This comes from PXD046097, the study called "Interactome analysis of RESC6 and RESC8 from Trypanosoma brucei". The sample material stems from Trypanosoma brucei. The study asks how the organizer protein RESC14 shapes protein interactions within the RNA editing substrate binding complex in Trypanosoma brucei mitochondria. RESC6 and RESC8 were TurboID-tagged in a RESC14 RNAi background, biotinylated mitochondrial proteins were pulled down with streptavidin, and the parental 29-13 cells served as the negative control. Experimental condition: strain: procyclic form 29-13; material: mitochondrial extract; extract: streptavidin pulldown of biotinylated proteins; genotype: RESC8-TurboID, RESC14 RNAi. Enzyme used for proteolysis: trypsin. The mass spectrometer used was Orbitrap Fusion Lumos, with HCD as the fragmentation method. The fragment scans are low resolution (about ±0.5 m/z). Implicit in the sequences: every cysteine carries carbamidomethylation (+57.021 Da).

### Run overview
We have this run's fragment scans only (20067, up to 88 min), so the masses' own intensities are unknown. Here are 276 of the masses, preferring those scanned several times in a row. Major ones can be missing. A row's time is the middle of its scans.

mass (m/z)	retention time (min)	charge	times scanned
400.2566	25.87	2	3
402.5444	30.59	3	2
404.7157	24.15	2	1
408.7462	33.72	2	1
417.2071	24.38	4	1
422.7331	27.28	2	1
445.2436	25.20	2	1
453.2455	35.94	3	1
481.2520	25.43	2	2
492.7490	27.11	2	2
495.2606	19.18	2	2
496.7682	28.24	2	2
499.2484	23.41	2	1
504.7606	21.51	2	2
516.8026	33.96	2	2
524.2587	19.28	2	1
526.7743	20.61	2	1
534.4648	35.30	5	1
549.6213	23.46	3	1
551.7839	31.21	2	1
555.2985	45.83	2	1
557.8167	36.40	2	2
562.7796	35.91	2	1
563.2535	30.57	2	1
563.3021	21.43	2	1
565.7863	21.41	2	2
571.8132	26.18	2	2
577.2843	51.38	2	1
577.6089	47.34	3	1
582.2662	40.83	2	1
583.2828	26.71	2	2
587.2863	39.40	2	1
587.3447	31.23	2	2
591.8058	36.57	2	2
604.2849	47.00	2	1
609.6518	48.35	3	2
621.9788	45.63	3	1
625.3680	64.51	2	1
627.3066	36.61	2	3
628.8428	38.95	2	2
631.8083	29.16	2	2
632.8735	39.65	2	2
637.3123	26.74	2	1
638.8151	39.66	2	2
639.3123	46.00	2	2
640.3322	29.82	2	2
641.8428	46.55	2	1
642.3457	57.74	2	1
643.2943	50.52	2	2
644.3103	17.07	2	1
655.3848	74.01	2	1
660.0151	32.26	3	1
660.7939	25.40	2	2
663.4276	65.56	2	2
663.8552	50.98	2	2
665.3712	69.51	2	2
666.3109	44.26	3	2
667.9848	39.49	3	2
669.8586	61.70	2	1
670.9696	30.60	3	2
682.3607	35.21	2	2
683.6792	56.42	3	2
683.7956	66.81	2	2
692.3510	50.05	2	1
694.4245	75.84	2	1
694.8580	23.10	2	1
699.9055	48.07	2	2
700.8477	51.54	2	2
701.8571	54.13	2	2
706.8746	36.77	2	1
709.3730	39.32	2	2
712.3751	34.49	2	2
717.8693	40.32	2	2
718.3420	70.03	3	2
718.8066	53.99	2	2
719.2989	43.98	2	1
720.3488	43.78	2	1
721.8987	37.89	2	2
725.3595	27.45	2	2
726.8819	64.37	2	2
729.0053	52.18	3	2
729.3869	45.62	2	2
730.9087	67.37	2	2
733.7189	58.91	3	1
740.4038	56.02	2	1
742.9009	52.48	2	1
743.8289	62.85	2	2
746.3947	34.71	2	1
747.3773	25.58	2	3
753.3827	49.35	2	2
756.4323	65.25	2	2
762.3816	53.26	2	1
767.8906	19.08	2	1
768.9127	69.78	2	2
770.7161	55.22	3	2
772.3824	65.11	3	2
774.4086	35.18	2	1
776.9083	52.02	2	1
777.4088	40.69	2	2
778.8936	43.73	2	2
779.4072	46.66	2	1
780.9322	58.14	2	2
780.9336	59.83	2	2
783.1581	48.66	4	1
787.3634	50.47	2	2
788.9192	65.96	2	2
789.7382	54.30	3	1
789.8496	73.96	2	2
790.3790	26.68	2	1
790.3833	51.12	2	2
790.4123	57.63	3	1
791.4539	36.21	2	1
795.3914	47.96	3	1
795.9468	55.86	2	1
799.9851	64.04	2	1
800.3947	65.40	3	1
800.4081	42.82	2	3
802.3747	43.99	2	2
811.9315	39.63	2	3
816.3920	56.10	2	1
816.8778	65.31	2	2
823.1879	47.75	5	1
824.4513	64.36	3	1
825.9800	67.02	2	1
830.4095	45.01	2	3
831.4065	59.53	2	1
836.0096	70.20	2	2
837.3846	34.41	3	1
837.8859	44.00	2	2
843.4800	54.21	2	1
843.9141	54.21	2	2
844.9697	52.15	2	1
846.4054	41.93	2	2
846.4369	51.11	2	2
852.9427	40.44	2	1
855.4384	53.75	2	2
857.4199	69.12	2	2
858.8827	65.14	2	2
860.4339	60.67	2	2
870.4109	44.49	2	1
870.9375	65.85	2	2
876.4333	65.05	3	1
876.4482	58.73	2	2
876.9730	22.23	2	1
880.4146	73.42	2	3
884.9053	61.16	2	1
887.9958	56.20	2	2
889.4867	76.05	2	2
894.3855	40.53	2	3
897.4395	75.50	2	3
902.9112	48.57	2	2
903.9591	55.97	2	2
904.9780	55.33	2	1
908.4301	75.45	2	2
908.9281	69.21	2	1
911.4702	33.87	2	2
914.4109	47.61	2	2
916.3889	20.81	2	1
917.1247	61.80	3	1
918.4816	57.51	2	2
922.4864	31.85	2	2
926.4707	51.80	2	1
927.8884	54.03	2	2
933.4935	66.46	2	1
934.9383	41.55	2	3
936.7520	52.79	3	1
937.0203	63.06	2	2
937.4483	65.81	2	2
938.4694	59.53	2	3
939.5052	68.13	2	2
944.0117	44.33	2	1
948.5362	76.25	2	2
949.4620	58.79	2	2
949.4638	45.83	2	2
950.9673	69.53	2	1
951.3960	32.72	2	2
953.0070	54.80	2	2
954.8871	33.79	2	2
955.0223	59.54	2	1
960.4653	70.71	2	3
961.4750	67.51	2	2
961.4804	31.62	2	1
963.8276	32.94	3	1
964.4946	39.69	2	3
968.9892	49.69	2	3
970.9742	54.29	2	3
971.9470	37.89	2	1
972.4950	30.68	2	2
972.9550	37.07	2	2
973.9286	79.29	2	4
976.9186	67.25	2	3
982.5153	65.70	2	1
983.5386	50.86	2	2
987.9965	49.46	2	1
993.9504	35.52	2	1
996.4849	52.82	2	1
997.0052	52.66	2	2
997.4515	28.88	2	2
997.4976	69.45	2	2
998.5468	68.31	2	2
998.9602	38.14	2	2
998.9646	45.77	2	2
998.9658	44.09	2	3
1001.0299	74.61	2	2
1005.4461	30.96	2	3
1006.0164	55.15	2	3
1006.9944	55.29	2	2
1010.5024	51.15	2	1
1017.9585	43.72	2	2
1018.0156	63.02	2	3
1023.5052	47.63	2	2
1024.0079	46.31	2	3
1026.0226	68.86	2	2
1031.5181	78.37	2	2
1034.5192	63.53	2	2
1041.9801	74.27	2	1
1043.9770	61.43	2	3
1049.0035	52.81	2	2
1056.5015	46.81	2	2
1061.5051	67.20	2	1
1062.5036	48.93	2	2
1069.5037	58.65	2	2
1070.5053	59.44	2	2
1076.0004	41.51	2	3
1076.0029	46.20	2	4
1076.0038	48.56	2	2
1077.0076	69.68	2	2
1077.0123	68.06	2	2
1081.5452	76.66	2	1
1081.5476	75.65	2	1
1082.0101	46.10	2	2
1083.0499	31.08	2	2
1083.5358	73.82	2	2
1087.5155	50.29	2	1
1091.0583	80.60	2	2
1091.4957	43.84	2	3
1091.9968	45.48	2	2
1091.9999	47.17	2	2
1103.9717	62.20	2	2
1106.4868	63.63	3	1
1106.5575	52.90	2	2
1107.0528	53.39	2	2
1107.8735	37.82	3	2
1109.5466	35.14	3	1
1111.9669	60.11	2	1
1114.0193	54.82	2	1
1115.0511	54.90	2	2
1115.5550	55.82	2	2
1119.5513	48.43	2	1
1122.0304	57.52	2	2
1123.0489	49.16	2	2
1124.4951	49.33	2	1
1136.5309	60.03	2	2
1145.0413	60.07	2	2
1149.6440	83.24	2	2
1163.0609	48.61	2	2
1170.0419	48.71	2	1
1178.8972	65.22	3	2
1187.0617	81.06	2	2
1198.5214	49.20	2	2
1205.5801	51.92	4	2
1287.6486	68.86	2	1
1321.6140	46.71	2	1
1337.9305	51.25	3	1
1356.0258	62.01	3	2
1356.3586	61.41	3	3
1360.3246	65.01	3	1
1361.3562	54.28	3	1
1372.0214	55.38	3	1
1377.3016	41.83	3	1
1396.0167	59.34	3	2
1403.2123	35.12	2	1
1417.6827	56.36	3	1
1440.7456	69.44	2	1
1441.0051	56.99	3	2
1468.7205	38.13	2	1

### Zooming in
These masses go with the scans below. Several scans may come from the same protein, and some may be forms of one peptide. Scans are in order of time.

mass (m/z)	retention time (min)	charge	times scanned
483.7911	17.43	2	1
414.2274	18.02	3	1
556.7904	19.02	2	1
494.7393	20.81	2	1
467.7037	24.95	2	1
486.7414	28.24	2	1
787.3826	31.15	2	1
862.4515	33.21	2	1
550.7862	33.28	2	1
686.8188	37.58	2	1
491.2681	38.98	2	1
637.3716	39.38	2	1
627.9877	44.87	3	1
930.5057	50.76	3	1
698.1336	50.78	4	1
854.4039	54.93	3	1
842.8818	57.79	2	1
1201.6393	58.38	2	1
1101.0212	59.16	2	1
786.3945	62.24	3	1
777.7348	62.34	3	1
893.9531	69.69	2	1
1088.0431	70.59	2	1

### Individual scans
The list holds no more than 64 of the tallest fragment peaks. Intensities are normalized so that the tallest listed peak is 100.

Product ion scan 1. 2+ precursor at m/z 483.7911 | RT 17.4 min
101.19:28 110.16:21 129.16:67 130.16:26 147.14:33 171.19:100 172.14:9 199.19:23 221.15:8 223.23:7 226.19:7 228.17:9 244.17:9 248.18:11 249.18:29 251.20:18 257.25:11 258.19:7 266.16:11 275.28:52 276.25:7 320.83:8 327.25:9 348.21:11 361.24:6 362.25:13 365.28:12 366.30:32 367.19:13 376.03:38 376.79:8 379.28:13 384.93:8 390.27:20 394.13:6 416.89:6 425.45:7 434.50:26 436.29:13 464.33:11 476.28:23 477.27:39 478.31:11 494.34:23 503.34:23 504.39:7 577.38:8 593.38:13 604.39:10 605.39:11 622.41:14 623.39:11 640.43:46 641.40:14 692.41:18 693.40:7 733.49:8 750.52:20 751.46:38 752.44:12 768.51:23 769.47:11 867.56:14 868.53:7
Shortlist:
1. VVQHLDKK, 0.99
From: Electon transport protein SCO1/SCO2, putative (Tb09.160.1140, Q38FS2)
Explained peaks:
y1	147.14
y2	275.28
y3	390.27
y4	503.34
y5	640.43
y5++	320.83
y6	768.51
y6++	384.93
y7	867.56
y7++	434.50
b2	199.19
b3	327.25
b4	464.33
b5	577.38
b6	692.41
y1-H2O	129.16
y2-H2O	257.25
y5-H2O	622.41
y6-NH3	751.46
y7-H2O++	425.45
a2	171.19
a4	436.29
imm H	110.16
y4 13C	504.39
y5 13C	641.40
b6 13C	693.40
y6-NH3 13C	752.44
y6 13C	769.47
y7 13C	868.53

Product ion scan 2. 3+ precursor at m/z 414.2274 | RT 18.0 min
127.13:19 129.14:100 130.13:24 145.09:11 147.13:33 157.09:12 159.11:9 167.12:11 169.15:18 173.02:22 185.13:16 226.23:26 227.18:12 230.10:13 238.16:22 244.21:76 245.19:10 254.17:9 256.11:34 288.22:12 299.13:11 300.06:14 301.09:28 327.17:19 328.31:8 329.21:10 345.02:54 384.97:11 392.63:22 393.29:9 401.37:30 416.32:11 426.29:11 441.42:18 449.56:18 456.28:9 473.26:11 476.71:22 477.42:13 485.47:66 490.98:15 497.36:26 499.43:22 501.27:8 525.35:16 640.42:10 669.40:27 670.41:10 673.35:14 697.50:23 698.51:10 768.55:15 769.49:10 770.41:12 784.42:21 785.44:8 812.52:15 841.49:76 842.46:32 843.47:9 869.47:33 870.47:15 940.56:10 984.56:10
Shortlist:
1. KGDGDATRPVPK, 0.99
From: Putative enoyl-CoA reductase (ENCR, Q57ZC7)
Explained peaks:
y1	147.13
y2	244.21
y6	697.50
y7	768.55
y7++	384.97
y9	940.56
b3	301.09
b5	473.26
b8++	401.37
b10++	499.43
y1-H2O	129.14
y2-H2O	226.23
b2-NH3	169.15
b5-NH3	456.28
y6 13C	698.51

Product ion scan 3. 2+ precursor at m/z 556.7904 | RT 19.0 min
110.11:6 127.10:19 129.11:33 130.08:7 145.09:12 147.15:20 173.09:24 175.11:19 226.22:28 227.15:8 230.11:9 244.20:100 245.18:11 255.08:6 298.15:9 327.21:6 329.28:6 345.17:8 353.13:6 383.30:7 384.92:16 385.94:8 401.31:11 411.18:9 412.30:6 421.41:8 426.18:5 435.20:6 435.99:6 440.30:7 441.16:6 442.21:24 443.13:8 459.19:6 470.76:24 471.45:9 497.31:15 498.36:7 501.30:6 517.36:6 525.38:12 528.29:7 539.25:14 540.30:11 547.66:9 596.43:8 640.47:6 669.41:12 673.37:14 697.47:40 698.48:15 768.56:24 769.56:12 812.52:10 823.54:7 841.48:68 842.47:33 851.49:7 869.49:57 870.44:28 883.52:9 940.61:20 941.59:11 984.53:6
Relative to scan 2, this peptide measures about 128.09 Da lighter. Recurring here: that scan's y1, y2, y6, y7, y7++ and y9. Shifted by that mass: scan 2's b3 to 173.09 (b2 here), b5 to 345.17 (b4 here).
Shortlist:
1. GDGDATRPVPK, 0.99
From: Putative enoyl-CoA reductase (ENCR, Q57ZC7)
Explained peaks:
y1	147.15
y2	244.20
y4	440.30
y5	596.43
y6	697.47
y7	768.56
y7++	384.92
y8	883.52
y8++	442.21
y9	940.61
y9++	470.76
y10++	528.29
b2	173.09
b3	230.11
b4	345.17
b6	517.36
b7	673.37
b9	869.49
y1-H2O	129.11
y2-H2O	226.22
b4-H2O	327.21
b9-H2O	851.49
a2	145.09
a9	841.48
y6 13C	698.48
y7 13C	769.56
b9 13C	870.44
y9 13C	941.59

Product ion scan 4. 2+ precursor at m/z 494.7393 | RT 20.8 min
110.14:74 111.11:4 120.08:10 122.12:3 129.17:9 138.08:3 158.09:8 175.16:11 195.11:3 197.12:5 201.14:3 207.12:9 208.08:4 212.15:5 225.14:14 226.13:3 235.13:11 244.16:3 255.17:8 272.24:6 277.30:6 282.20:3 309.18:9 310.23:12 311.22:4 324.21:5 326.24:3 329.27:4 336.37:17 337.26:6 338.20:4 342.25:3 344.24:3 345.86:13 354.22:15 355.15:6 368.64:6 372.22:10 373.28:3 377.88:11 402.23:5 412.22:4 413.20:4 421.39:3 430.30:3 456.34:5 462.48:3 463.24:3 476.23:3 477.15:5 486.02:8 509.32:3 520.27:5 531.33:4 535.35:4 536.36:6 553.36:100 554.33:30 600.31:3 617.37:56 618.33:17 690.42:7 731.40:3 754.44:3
Shortlist:
1. FSHPTM(+15.99)PR, 0.99
From: Putative enoyl-CoA reductase (ENCR, Q57ZC7)
Explained peaks:
y1	175.16
y2	272.24
y4	520.27
y5	617.37
y5++	309.18
y6	754.44
y6++	377.88
b2	235.13
b3	372.22
y1-NH3	158.09
y2-NH3	255.17
y3-NH3	402.23
y5-NH3	600.31
b3-H2O	354.22
a2	207.12
a3	344.24
p-H2O++	486.02
imm H	110.14
b3 13C	373.28
y5 13C	618.33

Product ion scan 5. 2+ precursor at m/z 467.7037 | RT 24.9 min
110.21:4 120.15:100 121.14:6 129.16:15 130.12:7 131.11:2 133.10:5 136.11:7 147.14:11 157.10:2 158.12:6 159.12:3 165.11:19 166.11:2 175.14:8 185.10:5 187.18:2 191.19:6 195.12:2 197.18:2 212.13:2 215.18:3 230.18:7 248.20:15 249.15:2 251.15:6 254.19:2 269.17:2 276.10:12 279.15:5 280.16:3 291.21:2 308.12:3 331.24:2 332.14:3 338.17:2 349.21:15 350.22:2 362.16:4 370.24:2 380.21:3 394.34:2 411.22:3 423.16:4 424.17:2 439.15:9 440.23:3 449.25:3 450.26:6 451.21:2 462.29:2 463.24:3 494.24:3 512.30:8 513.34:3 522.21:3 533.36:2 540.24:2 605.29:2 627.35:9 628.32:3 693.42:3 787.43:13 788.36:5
Shortlist:
1. FCDYTTK, 0.99
From: Electon transport protein SCO1/SCO2, putative (Tb09.160.1140, Q38FS2)
Explained peaks:
y1	147.14
y2	248.20
y3	349.21
y4	512.30
y5	627.35
y6	787.43
b2	308.12
b3	423.16
b6	788.36
y1-H2O	129.16
y2-H2O	230.18
y3-H2O	331.24
imm Y	136.11
y3 13C	350.22
y4 13C	513.34
y5 13C	628.32

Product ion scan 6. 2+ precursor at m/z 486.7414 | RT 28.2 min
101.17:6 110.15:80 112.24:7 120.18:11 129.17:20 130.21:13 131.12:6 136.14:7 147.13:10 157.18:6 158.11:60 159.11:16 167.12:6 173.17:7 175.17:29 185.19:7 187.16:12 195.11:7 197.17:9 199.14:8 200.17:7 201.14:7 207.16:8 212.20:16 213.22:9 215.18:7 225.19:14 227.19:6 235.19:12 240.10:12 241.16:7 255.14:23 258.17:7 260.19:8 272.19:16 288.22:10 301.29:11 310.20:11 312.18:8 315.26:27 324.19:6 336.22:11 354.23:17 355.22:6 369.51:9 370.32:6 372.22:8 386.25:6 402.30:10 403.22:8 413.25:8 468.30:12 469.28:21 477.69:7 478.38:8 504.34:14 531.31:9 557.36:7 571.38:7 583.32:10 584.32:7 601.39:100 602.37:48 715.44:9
Compared with scan 4, the neutral mass is about 16.00 Da lighter. Recurring here: scan 4's b2, b3, y1 and y2. Shifted by that mass, divided by the ion's charge: that scan's y4 to 504.34, y5 to 601.39, y5++ to 301.29.
Shortlist:
1. FSHPTMPR, 0.99
From: Putative enoyl-CoA reductase (ENCR, Q57ZC7)
Explained peaks:
y1	175.17
y2	272.19
y4	504.34
y5	601.39
y5++	301.29
y7++	413.25
b2	235.19
b3	372.22
b4	469.28
y1-H2O	157.18
y1-NH3	158.11
y3-NH3	386.25
y5-H2O	583.32
b3-H2O	354.23
a2	207.16
imm H	110.15
y5 13C	602.37

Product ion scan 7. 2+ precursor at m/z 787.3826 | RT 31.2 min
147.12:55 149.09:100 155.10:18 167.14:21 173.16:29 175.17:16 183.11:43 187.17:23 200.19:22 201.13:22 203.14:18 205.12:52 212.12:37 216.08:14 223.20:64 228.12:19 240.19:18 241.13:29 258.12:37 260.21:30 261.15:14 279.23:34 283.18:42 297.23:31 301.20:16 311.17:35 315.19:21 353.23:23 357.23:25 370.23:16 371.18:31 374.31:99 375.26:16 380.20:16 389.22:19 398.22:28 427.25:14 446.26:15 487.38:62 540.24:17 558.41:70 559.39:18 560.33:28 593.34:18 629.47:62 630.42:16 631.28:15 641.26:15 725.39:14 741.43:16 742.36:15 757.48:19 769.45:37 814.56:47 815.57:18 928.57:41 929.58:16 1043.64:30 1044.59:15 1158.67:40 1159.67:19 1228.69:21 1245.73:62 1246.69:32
Shortlist:
1. EAGASDDNGQAAINIK, 0.99
From: Electon transport protein SCO1/SCO2, putative (Tb09.160.1140, Q38FS2)
Explained peaks:
y1	147.12
y2	260.21
y3	374.31
y4	487.38
y5	558.41
y6	629.47
y7	757.48
y8	814.56
y9	928.57
y10	1043.64
y11	1158.67
y12	1245.73
b2	201.13
b3	258.12
y3-NH3	357.23
b2-H2O	183.11
b3-H2O	240.19
b4-H2O	311.17
b5-H2O	398.22
a2	173.16
a4	301.20
y3 13C	375.26
y5 13C	559.39
y6 13C	630.42
y8 13C	815.57
y9 13C	929.58
y10 13C	1044.59
y11 13C	1159.67
y12 13C	1246.69

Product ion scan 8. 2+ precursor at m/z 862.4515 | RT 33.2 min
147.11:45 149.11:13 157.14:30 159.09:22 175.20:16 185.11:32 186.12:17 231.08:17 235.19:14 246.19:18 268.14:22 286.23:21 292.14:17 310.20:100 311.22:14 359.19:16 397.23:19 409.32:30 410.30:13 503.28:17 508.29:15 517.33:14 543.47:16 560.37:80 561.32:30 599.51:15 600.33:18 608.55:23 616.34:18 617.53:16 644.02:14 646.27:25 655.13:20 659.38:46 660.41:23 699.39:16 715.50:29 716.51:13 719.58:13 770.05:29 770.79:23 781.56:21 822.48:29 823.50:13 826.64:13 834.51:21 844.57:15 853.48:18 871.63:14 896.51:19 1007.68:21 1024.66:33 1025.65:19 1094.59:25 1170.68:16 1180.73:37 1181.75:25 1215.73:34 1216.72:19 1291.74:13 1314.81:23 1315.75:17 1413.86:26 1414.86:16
Shortlist:
1. ALTEQGVKDGSEVVYK as its M+1 isotope, 0.99
From: Putative enoyl-CoA reductase (ENCR, Q57ZC7)
Explained peaks:
y1	147.11
y2	310.20
y3	409.32
y4	508.29
y7	781.56
y8	896.51
y9	1024.66
y11	1180.73
y12++	655.13
y13++	719.58
y14++	770.05
y15++	826.64
b2	185.11
b3	286.23
b5	543.47
b6	600.33
b7	699.39
b12	1215.73
b12++	608.55
b13	1314.81
b14	1413.86
y9-NH3	1007.68
y12-NH3	1291.74
b3-H2O	268.14
b4-H2O	397.23
a2	157.14
y9 13C	1025.65
y11 13C	1181.75
b12 13C	1216.72
b13 13C	1315.75
b14 13C	1414.86

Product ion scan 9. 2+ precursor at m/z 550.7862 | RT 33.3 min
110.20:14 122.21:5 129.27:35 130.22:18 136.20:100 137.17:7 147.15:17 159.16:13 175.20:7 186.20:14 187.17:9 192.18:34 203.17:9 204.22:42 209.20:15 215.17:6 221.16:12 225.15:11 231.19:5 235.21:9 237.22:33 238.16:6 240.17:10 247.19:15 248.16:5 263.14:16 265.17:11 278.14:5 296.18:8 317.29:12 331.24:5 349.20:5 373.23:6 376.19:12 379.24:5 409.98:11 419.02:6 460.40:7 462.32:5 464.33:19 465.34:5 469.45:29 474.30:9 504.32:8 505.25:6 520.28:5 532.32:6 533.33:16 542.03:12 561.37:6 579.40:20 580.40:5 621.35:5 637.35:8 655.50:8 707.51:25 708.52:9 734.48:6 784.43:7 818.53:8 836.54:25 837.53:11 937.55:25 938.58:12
Shortlist:
1. YTEKDFLGK, 0.99
From: Electon transport protein SCO1/SCO2, putative (Tb09.160.1140, Q38FS2)
Explained peaks:
y1	147.15
y2	204.22
y3	317.29
y4	464.33
y5	579.40
y6	707.51
y7	836.54
y7++	419.02
y8	937.55
y8++	469.45
b2	265.17
b5	637.35
b6	784.43
y1-H2O	129.27
y2-H2O	186.20
y5-H2O	561.37
y7-H2O	818.53
y7-H2O++	409.98
b2-H2O	247.19
b3-H2O	376.19
b4-H2O	504.32
a2	237.22
p-H2O++	542.03
y4 13C	465.34
y5 13C	580.40
y6 13C	708.52
y7 13C	837.53
y8 13C	938.58

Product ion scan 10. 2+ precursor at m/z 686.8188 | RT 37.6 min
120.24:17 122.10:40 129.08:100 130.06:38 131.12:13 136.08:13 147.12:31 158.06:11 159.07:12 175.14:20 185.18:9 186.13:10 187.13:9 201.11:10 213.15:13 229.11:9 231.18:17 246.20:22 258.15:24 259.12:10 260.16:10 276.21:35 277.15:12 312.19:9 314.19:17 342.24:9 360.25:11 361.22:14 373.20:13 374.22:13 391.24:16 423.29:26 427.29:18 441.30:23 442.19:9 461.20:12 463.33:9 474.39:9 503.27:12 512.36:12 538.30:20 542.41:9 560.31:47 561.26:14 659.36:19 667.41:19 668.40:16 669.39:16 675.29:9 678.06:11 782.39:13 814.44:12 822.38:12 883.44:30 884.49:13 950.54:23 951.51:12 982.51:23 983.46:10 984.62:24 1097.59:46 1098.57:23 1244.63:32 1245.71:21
Shortlist:
1. KFDVTDEDFEK, 0.99
From: Fatty acyl CoA synthetase, putative (Tb10.70.4200, Q38BS1)
Explained peaks:
y1	147.12
y3	423.29
y4	538.30
y5	667.41
y6	782.39
y7	883.44
y8	982.51
y10	1244.63
b3	391.24
b8	950.54
y1-H2O	129.08
b3-H2O	373.20
b3-NH3	374.22
b2-H2O or y2-H2O	258.15
y2 or b2	276.21
y9 or b9	1097.59
p-H2O++	678.06
imm F	120.24
y7 13C	884.49
b8 13C	951.51
y8 13C	983.46
y10 13C	1245.71

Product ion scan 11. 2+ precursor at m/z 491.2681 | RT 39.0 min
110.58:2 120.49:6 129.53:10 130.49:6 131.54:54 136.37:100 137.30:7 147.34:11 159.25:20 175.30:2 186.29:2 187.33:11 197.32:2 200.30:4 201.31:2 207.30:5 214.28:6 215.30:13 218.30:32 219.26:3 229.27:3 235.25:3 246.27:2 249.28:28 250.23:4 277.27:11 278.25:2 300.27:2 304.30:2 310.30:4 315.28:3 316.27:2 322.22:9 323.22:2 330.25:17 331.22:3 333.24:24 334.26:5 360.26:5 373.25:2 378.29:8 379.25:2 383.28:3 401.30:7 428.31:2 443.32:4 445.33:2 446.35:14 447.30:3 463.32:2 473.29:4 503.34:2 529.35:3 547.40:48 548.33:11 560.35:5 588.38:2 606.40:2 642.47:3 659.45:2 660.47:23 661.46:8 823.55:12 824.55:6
Shortlist:
1. SAYITLDAK, 0.99
From: Putative enoyl-CoA reductase (ENCR, Q57ZC7)
Explained peaks:
y1	147.34
y2	218.30
y3	333.24
y4	446.35
y5	547.40
y6	660.47
y7	823.55
b2	159.25
b3	322.22
y2-H2O	200.30
y3-H2O	315.28
y4-H2O	428.31
y5-H2O	529.35
y6-H2O	642.47
imm Y	136.37
y4 13C	447.30
y5 13C	548.33
y6 13C	661.46
y7 13C	824.55

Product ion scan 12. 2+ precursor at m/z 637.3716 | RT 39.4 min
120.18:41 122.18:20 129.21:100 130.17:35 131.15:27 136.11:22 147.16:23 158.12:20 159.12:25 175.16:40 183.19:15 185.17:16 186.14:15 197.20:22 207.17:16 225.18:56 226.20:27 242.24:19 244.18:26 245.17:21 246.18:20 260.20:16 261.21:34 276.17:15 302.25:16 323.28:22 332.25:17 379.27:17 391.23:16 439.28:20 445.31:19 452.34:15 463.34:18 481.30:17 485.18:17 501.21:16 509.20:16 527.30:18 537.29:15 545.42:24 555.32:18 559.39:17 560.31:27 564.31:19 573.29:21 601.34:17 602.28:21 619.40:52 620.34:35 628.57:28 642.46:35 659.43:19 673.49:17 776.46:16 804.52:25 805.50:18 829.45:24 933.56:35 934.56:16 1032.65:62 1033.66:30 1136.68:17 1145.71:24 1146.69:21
Shortlist:
1. KLVEMQAVISR, 0.99
From: Microtubule-associated protein (Tb11.01.7880, Q381G6)
Explained peaks:
y1	175.16
y5	545.42
y6	673.49
y7	804.52
y8	933.56
y9	1032.65
y10	1145.71
b2	242.24
b5	601.34
y1-NH3	158.12
y2-H2O	244.18
b2-NH3	225.18
b3-H2O	323.28
b4-H2O	452.34
p-H2O++	628.57
y8 13C	934.56
y9 13C	1033.66
y10 13C	1146.69

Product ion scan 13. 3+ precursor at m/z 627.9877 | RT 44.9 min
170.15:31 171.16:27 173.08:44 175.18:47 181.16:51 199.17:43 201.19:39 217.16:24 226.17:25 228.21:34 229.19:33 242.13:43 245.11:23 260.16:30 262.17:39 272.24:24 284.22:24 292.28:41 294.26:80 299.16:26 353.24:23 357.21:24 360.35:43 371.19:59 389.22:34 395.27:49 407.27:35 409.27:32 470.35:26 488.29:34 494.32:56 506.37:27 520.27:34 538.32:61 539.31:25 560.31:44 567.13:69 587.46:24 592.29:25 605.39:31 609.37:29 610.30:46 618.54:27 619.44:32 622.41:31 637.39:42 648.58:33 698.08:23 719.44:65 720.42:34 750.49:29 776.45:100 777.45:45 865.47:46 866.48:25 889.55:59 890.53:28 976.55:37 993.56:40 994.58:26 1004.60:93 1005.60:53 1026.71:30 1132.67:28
Shortlist:
1. DGSEVVYKDLGPQVGYR, 0.99
From: Putative enoyl-CoA reductase (ENCR, Q57ZC7)
Explained peaks:
y1	175.18
y3	395.27
y4	494.32
y5	622.41
y6	719.44
y6++	360.35
y7	776.45
y8	889.55
y9	1004.60
y10	1132.67
y10++	567.13
y11++	648.58
y12++	698.08
b2	173.08
b3	260.16
b4	389.22
b5	488.29
b6	587.46
b7	750.49
b9	993.56
b3-H2O	242.13
b4-H2O	371.19
y6 13C	720.42
y7 13C	777.45
y8 13C	890.53
b9 13C	994.58
y9 13C	1005.60

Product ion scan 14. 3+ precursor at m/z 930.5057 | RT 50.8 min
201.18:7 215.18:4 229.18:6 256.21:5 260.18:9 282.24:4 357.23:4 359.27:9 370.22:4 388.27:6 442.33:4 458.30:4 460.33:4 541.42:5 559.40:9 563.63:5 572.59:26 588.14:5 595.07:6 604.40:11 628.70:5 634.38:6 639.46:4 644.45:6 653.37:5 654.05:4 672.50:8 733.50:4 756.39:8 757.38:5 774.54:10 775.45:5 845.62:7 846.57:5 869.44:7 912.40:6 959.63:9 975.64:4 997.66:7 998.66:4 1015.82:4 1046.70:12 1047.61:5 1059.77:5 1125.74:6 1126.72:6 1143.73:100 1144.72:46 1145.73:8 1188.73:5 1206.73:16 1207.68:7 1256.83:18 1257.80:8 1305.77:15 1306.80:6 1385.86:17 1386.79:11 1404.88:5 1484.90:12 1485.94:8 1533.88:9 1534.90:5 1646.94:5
Shortlist:
1. MKVTVISGSSSEVVELPSNAGLTDLKK, 0.99
From: Putative enoyl-CoA reductase (ENCR, Q57ZC7)
Explained peaks:
y5	604.40
y7	774.54
y8	845.62
y9	959.63
y10	1046.70
y11	1143.73
y11++	572.59
y12	1256.83
y13	1385.86
y14	1484.90
b2	260.18
b3	359.27
b4	460.33
b5	559.40
b6	672.50
b12	1206.73
b13	1305.77
b14	1404.88
b15	1533.88
b16	1646.94
y11-H2O	1125.74
y11-NH3	1126.72
b4-H2O	442.33
b5-H2O	541.42
b12-H2O	1188.73
y7 13C	775.45
y8 13C	846.57
y10 13C	1047.61
y11 13C	1144.72
b12 13C	1207.68
y12 13C	1257.80
b13 13C	1306.80
y13 13C	1386.79
y14 13C	1485.94
b15 13C	1534.90

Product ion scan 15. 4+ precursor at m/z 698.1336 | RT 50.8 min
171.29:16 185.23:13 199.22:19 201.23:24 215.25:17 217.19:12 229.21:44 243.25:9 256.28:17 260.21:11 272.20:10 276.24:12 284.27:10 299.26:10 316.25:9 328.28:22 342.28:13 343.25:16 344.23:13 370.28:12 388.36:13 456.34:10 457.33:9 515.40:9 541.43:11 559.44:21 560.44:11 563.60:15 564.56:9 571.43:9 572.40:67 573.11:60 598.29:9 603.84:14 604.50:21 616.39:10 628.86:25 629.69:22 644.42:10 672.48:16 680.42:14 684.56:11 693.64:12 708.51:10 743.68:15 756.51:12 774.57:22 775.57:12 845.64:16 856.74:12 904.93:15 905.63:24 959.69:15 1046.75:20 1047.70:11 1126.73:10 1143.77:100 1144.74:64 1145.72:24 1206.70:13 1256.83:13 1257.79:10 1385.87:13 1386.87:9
Same neutral mass as scan 14, at another charge and at about the same time. The peaks in common include that scan's y5, y7, y8, y9, y10, y11, y12 and y13.
Shortlist:
1. MKVTVISGSSSEVVELPSNAGLTDLKK, 0.99
From: Putative enoyl-CoA reductase (ENCR, Q57ZC7)
Explained peaks:
y3	388.36
y5	604.50
y7	774.57
y8	845.64
y9	959.69
y10	1046.75
y11	1143.77
y12	1256.83
y13	1385.87
y13++	693.64
b2	260.21
b5	559.44
b6	672.48
b12	1206.70
b12++	603.84
y11-NH3	1126.73
b2-NH3	243.25
b3-NH3	342.28
b5-H2O	541.43
y7 13C	775.57
y10 13C	1047.70
y11 13C	1144.74
y12 13C	1257.79

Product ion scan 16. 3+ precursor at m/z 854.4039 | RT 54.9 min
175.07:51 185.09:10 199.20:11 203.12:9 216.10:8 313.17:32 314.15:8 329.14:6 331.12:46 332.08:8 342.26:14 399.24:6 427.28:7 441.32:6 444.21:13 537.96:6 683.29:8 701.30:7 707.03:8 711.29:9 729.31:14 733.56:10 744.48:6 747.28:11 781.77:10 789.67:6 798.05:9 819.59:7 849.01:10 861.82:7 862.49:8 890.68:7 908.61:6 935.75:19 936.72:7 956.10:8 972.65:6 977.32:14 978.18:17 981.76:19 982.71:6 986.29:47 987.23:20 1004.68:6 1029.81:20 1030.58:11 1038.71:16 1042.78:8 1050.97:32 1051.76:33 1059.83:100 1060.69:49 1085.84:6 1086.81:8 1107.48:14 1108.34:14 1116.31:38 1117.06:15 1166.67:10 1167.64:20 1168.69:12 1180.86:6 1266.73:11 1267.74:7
Shortlist:
1. DSQIFTFQEYVEREEEAERR, 0.99
From: Electon transport protein SCO1/SCO2, putative (Tb09.160.1140, Q38FS2)
Explained peaks:
y1	175.07
y8++	537.96
y11++	733.56
y12++	798.05
y13++	861.82
y14++	935.75
y15++	986.29
y16++	1059.83
y16+++	707.03
b2	203.12
b4	444.21
b17++	1051.76
b2-H2O	185.09
b4-NH3	427.28
y2-H2O or b3-H2O	313.17
y2 or b3	331.12
y17++ or b18++	1116.31

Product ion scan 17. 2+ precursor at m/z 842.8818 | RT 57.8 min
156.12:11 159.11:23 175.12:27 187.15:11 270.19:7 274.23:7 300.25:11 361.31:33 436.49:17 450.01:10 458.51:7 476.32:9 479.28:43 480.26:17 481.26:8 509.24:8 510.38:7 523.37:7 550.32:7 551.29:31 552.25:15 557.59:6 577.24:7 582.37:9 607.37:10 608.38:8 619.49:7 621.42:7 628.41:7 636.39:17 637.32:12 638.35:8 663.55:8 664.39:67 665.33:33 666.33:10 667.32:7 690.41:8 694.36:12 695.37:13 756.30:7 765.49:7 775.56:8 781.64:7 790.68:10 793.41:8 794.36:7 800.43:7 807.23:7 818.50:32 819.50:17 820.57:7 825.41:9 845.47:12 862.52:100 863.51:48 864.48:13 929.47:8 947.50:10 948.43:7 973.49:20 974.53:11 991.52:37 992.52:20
Shortlist: no peptide assigned

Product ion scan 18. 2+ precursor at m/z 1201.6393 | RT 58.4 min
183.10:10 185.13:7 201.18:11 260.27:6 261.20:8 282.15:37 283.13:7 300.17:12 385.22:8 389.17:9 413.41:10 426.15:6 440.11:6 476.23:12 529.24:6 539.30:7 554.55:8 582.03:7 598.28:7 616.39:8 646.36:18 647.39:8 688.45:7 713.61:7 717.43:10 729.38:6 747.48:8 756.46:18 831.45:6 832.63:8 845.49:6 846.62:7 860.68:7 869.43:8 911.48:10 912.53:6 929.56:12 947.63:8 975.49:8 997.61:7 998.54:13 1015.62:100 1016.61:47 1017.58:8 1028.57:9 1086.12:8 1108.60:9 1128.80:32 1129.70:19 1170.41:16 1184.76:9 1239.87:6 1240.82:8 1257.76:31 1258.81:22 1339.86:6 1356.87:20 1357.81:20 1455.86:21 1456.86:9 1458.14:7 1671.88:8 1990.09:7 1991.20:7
Shortlist:
1. VTVISGSSSEVVELPSNAGLTDLK, 0.99
From: Putative enoyl-CoA reductase (ENCR, Q57ZC7)
Explained peaks:
y2	260.27
y4	476.23
y6	646.36
y7	717.43
y8	831.45
y10	1015.62
y11	1128.80
y12	1257.76
y13	1356.87
y14	1455.86
y16	1671.88
y20	1990.09
b2	201.18
b3	300.17
b4	413.41
b10	947.63
y10-H2O	997.61
y10-NH3	998.54
y12-H2O	1239.87
y12-NH3	1240.82
y13-NH3	1339.86
b2-H2O	183.10
b3-H2O	282.15
b6-H2O	539.30
b8-H2O	713.61
b10-H2O	929.56
b11-H2O	1028.57
a4	385.22
a6	529.24
a7	616.39
y6 13C	647.39
y10 13C	1016.61
y11 13C	1129.70
y12 13C	1258.81
y13 13C	1357.81
y14 13C	1456.86
y20 13C	1991.20

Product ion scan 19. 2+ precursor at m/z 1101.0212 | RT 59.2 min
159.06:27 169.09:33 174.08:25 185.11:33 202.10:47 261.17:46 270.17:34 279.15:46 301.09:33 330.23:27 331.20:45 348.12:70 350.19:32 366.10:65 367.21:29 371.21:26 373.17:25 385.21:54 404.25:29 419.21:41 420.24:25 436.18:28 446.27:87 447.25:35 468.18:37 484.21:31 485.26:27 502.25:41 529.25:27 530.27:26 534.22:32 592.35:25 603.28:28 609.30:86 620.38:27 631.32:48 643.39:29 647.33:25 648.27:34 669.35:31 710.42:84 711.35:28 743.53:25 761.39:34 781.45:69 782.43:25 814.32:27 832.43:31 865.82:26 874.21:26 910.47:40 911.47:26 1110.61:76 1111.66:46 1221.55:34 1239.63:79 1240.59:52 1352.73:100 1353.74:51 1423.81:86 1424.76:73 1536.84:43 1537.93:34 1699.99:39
Shortlist:
1. NSNGEYLALESLEATYGQNK, 0.99
From: Fatty acyl CoA synthetase, putative (Tb10.70.4200, Q38BS1)
Explained peaks:
y2	261.17
y4	446.27
y5	609.30
y6	710.42
y7	781.45
y8	910.47
y10	1110.61
y11	1239.63
y11++	620.38
y12	1352.73
y13	1423.81
y14	1536.84
y15	1699.99
b2	202.10
b4	373.17
b5	502.25
y3-H2O	371.21
y5-NH3	592.35
b2-NH3	185.11
b5-H2O	484.21
b6-H2O	647.33
b6-NH3	648.27
b7-NH3	761.39
b8-NH3	832.43
a2	174.08
y4 13C	447.25
y6 13C	711.35
y7 13C	782.43
y8 13C	911.47
y10 13C	1111.66
y11 13C	1240.59
y12 13C	1353.74
y13 13C	1424.76
y14 13C	1537.93

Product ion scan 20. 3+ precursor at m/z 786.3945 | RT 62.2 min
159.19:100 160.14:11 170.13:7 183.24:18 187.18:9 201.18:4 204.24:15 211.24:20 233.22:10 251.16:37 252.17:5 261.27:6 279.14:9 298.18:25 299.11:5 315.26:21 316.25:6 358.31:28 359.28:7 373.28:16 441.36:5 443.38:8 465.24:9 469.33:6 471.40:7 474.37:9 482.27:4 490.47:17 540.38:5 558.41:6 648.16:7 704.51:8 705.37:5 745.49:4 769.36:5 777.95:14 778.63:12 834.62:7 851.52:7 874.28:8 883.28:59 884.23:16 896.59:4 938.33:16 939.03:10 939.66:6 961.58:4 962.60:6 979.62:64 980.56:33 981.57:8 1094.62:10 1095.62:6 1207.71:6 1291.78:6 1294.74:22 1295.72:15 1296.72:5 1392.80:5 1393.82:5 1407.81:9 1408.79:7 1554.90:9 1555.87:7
Shortlist:
1. DYWQPIFISLDPHRDTPEK, 0.99
From: Electon transport protein SCO1/SCO2, putative (Tb09.160.1140, Q38FS2)
Explained peaks:
y3	373.28
y3++	187.18
y4	474.37
y6	745.49
y8	979.62
y8++	490.47
y9	1094.62
y10	1207.71
y11	1294.74
y11++	648.16
y12	1407.81
y12++	704.51
y13	1554.90
y13++	777.95
y14++	834.62
y15++	883.28
b2	279.14
b3	465.24
b3++	233.22
y8-H2O	961.58
y8-NH3	962.60
a2	251.16
imm W	159.19
y8 13C	980.56
y9 13C	1095.62
y11 13C	1295.72
y12 13C	1408.79
y13 13C	1555.87

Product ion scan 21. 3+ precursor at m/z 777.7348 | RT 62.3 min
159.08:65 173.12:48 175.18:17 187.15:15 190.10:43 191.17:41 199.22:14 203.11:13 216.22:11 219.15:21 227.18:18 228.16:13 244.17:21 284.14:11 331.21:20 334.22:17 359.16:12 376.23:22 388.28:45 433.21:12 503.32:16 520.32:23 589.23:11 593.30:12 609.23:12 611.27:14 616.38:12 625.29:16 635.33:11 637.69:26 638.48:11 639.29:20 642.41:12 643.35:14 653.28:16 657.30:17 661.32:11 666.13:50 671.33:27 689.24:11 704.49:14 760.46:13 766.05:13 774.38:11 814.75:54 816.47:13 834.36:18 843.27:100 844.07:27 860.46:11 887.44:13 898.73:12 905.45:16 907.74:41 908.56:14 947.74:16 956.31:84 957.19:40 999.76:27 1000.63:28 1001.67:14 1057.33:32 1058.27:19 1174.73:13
Shortlist:
1. AFDSPEGPSIGGPFSLIGVDGRR, 0.99
From: Electon transport protein SCO1/SCO2, putative (Tb09.160.1140, Q38FS2)
Explained peaks:
y1	175.18
y2	331.21
y3	388.28
y4	503.32
y11++	609.23
y13++	666.13
y15++	766.05
y16++	814.75
y17++	843.27
y18++	907.74
y19++	956.31
y20++	999.76
y21++	1057.33
b2	219.15
b3	334.22
b7	704.49
y6-NH3	642.41
b14-H2O++	671.33
y12++ or y19+++	637.69

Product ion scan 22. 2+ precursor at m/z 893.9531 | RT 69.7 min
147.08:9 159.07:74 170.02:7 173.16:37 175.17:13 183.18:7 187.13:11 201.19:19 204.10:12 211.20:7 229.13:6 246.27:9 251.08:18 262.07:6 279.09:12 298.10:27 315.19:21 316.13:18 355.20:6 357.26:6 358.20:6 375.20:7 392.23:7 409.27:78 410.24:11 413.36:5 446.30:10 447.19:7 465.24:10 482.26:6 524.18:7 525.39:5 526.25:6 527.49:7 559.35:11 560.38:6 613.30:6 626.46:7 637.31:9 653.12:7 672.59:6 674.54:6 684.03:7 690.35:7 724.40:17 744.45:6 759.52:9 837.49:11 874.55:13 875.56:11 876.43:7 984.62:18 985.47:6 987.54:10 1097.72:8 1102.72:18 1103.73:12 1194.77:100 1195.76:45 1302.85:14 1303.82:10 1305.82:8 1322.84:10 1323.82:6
Against scan 20, the neutral mass is about 570.27 Da lighter. The peaks in common include that scan's b2 and b3. Shifted by that mass: that scan's y6 to 175.17 (y1 here), y8 to 409.27 (y3 here), y9 to 524.18 (y4 here), y10 to 637.31 (y5 here), y11 to 724.40 (y6 here).
Shortlist:
1. DYWQPIFISLDPHR, 0.99
From: Electon transport protein SCO1/SCO2, putative (Tb09.160.1140, Q38FS2)
Explained peaks:
y1	175.17
y3	409.27
y4	524.18
y5	637.31
y6	724.40
y7	837.49
y8	984.62
y9	1097.72
y10	1194.77
y11	1322.84
b2	279.09
b3	465.24
b5	690.35
y3-NH3	392.23
y11-NH3	1305.82
b2-NH3	262.07
a2	251.08
imm W	159.07
y3 13C	410.24
y8 13C	985.47
y10 13C	1195.76
y11 13C	1323.82

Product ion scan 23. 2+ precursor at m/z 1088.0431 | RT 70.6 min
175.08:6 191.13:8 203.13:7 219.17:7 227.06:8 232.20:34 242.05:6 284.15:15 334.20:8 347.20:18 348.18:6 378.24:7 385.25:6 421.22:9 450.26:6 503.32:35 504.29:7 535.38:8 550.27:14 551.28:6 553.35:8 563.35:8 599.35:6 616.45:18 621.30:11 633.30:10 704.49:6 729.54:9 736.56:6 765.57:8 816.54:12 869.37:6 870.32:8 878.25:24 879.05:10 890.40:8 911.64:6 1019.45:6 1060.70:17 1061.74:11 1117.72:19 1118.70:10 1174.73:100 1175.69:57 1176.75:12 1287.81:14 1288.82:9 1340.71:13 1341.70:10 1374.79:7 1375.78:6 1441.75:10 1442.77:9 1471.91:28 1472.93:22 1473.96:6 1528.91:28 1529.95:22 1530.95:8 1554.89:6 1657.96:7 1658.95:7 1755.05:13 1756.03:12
Compared with scan 21, this peptide measures about 156.11 Da lighter. Shared peaks include scan 21's b2, b3, b7 and y1. Shifted by that mass, divided by the ion's charge: scan 21's y3 to 232.20 (y2 here), y4 to 347.20 (y3 here), y16++ to 736.56 (y15++ here), y19++ to 878.25 (y18++ here).
Shortlist:
1. AFDSPEGPSIGGPFSLIGVDGR, 0.99
From: Electon transport protein SCO1/SCO2, putative (Tb09.160.1140, Q38FS2)
Explained peaks:
y1	175.08
y2	232.20
y3	347.20
y5	503.32
y6	616.45
y7	729.54
y8	816.54
y10	1060.70
y11	1117.72
y12	1174.73
y13	1287.81
y14	1374.79
y15	1471.91
y15++	736.56
y16	1528.91
y17	1657.96
y18	1755.05
y18++	878.25
b2	219.17
b3	334.20
b4	421.22
b7	704.49
y6-NH3	599.35
b9-H2O	870.32
a2	191.13
y5 13C	504.29
y10 13C	1061.74
y11 13C	1118.70
y12 13C	1175.69
y13 13C	1288.82
y14 13C	1375.78
y15 13C	1472.93
y16 13C	1529.95
y17 13C	1658.95
y18 13C	1756.03

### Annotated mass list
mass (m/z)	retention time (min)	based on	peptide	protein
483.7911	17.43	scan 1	VVQHLDKK	Electon transport protein SCO1/SCO2, putative (Q38FS2)
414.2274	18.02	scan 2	KGDGDATRPVPK	ENCR
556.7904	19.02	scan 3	GDGDATRPVPK	ENCR
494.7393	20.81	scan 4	FSHPTM(+15.99)PR	ENCR
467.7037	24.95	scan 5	FCDYTTK	Electon transport protein SCO1/SCO2, putative (Q38FS2)
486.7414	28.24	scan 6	FSHPTMPR	ENCR
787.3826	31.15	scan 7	EAGASDDNGQAAINIK	Electon transport protein SCO1/SCO2, putative (Q38FS2)
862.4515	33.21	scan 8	ALTEQGVKDGSEVVYK as its M+1 isotope	ENCR
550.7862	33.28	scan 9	YTEKDFLGK	Electon transport protein SCO1/SCO2, putative (Q38FS2)
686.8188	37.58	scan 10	KFDVTDEDFEK	Fatty acyl CoA synthetase, putative (Q38BS1)
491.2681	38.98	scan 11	SAYITLDAK	ENCR
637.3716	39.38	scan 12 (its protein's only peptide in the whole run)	KLVEMQAVISR	Microtubule-associated protein (Q381G6) (rests on one peptide)
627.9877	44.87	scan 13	DGSEVVYKDLGPQVGYR	ENCR
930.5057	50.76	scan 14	MKVTVISGSSSEVVELPSNAGLTDLKK	ENCR
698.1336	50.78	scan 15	MKVTVISGSSSEVVELPSNAGLTDLKK	ENCR
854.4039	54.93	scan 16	DSQIFTFQEYVEREEEAERR	Electon transport protein SCO1/SCO2, putative (Q38FS2)
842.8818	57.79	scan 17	not assigned	-
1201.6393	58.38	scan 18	VTVISGSSSEVVELPSNAGLTDLK	ENCR
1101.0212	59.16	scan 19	NSNGEYLALESLEATYGQNK	Fatty acyl CoA synthetase, putative (Q38BS1)
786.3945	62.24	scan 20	DYWQPIFISLDPHRDTPEK	Electon transport protein SCO1/SCO2, putative (Q38FS2)
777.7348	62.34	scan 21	AFDSPEGPSIGGPFSLIGVDGRR	Electon transport protein SCO1/SCO2, putative (Q38FS2)
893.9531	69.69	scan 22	DYWQPIFISLDPHR	Electon transport protein SCO1/SCO2, putative (Q38FS2)
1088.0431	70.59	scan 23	AFDSPEGPSIGGPFSLIGVDGR	Electon transport protein SCO1/SCO2, putative (Q38FS2)

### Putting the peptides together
- Scans 1, 5, 7, 9, 16, 20, 21, 22 and 23: 9 peptides of Electon transport protein SCO1/SCO2, putative (Tb09.160.1140, Q38FS2). These scans cover residues 34-53, 105-136, 161-168, 172-190, 253-259 and 287-302 of its 323 residues.
- Scans 2, 3, 4, 6, 8, 11, 13, 14, 15 and 18: 8 peptides of Putative enoyl-CoA reductase (ENCR, Q57ZC7). These scans cover residues 1-27, 53-61, 63-87, 148-155 and 216-227 of its 298 residues.
- Scans 10 and 19: 2 peptides of Fatty acyl CoA synthetase, putative (Tb10.70.4200, Q38BS1). These scans cover residues 50-60 and 566-585 of its 703 residues.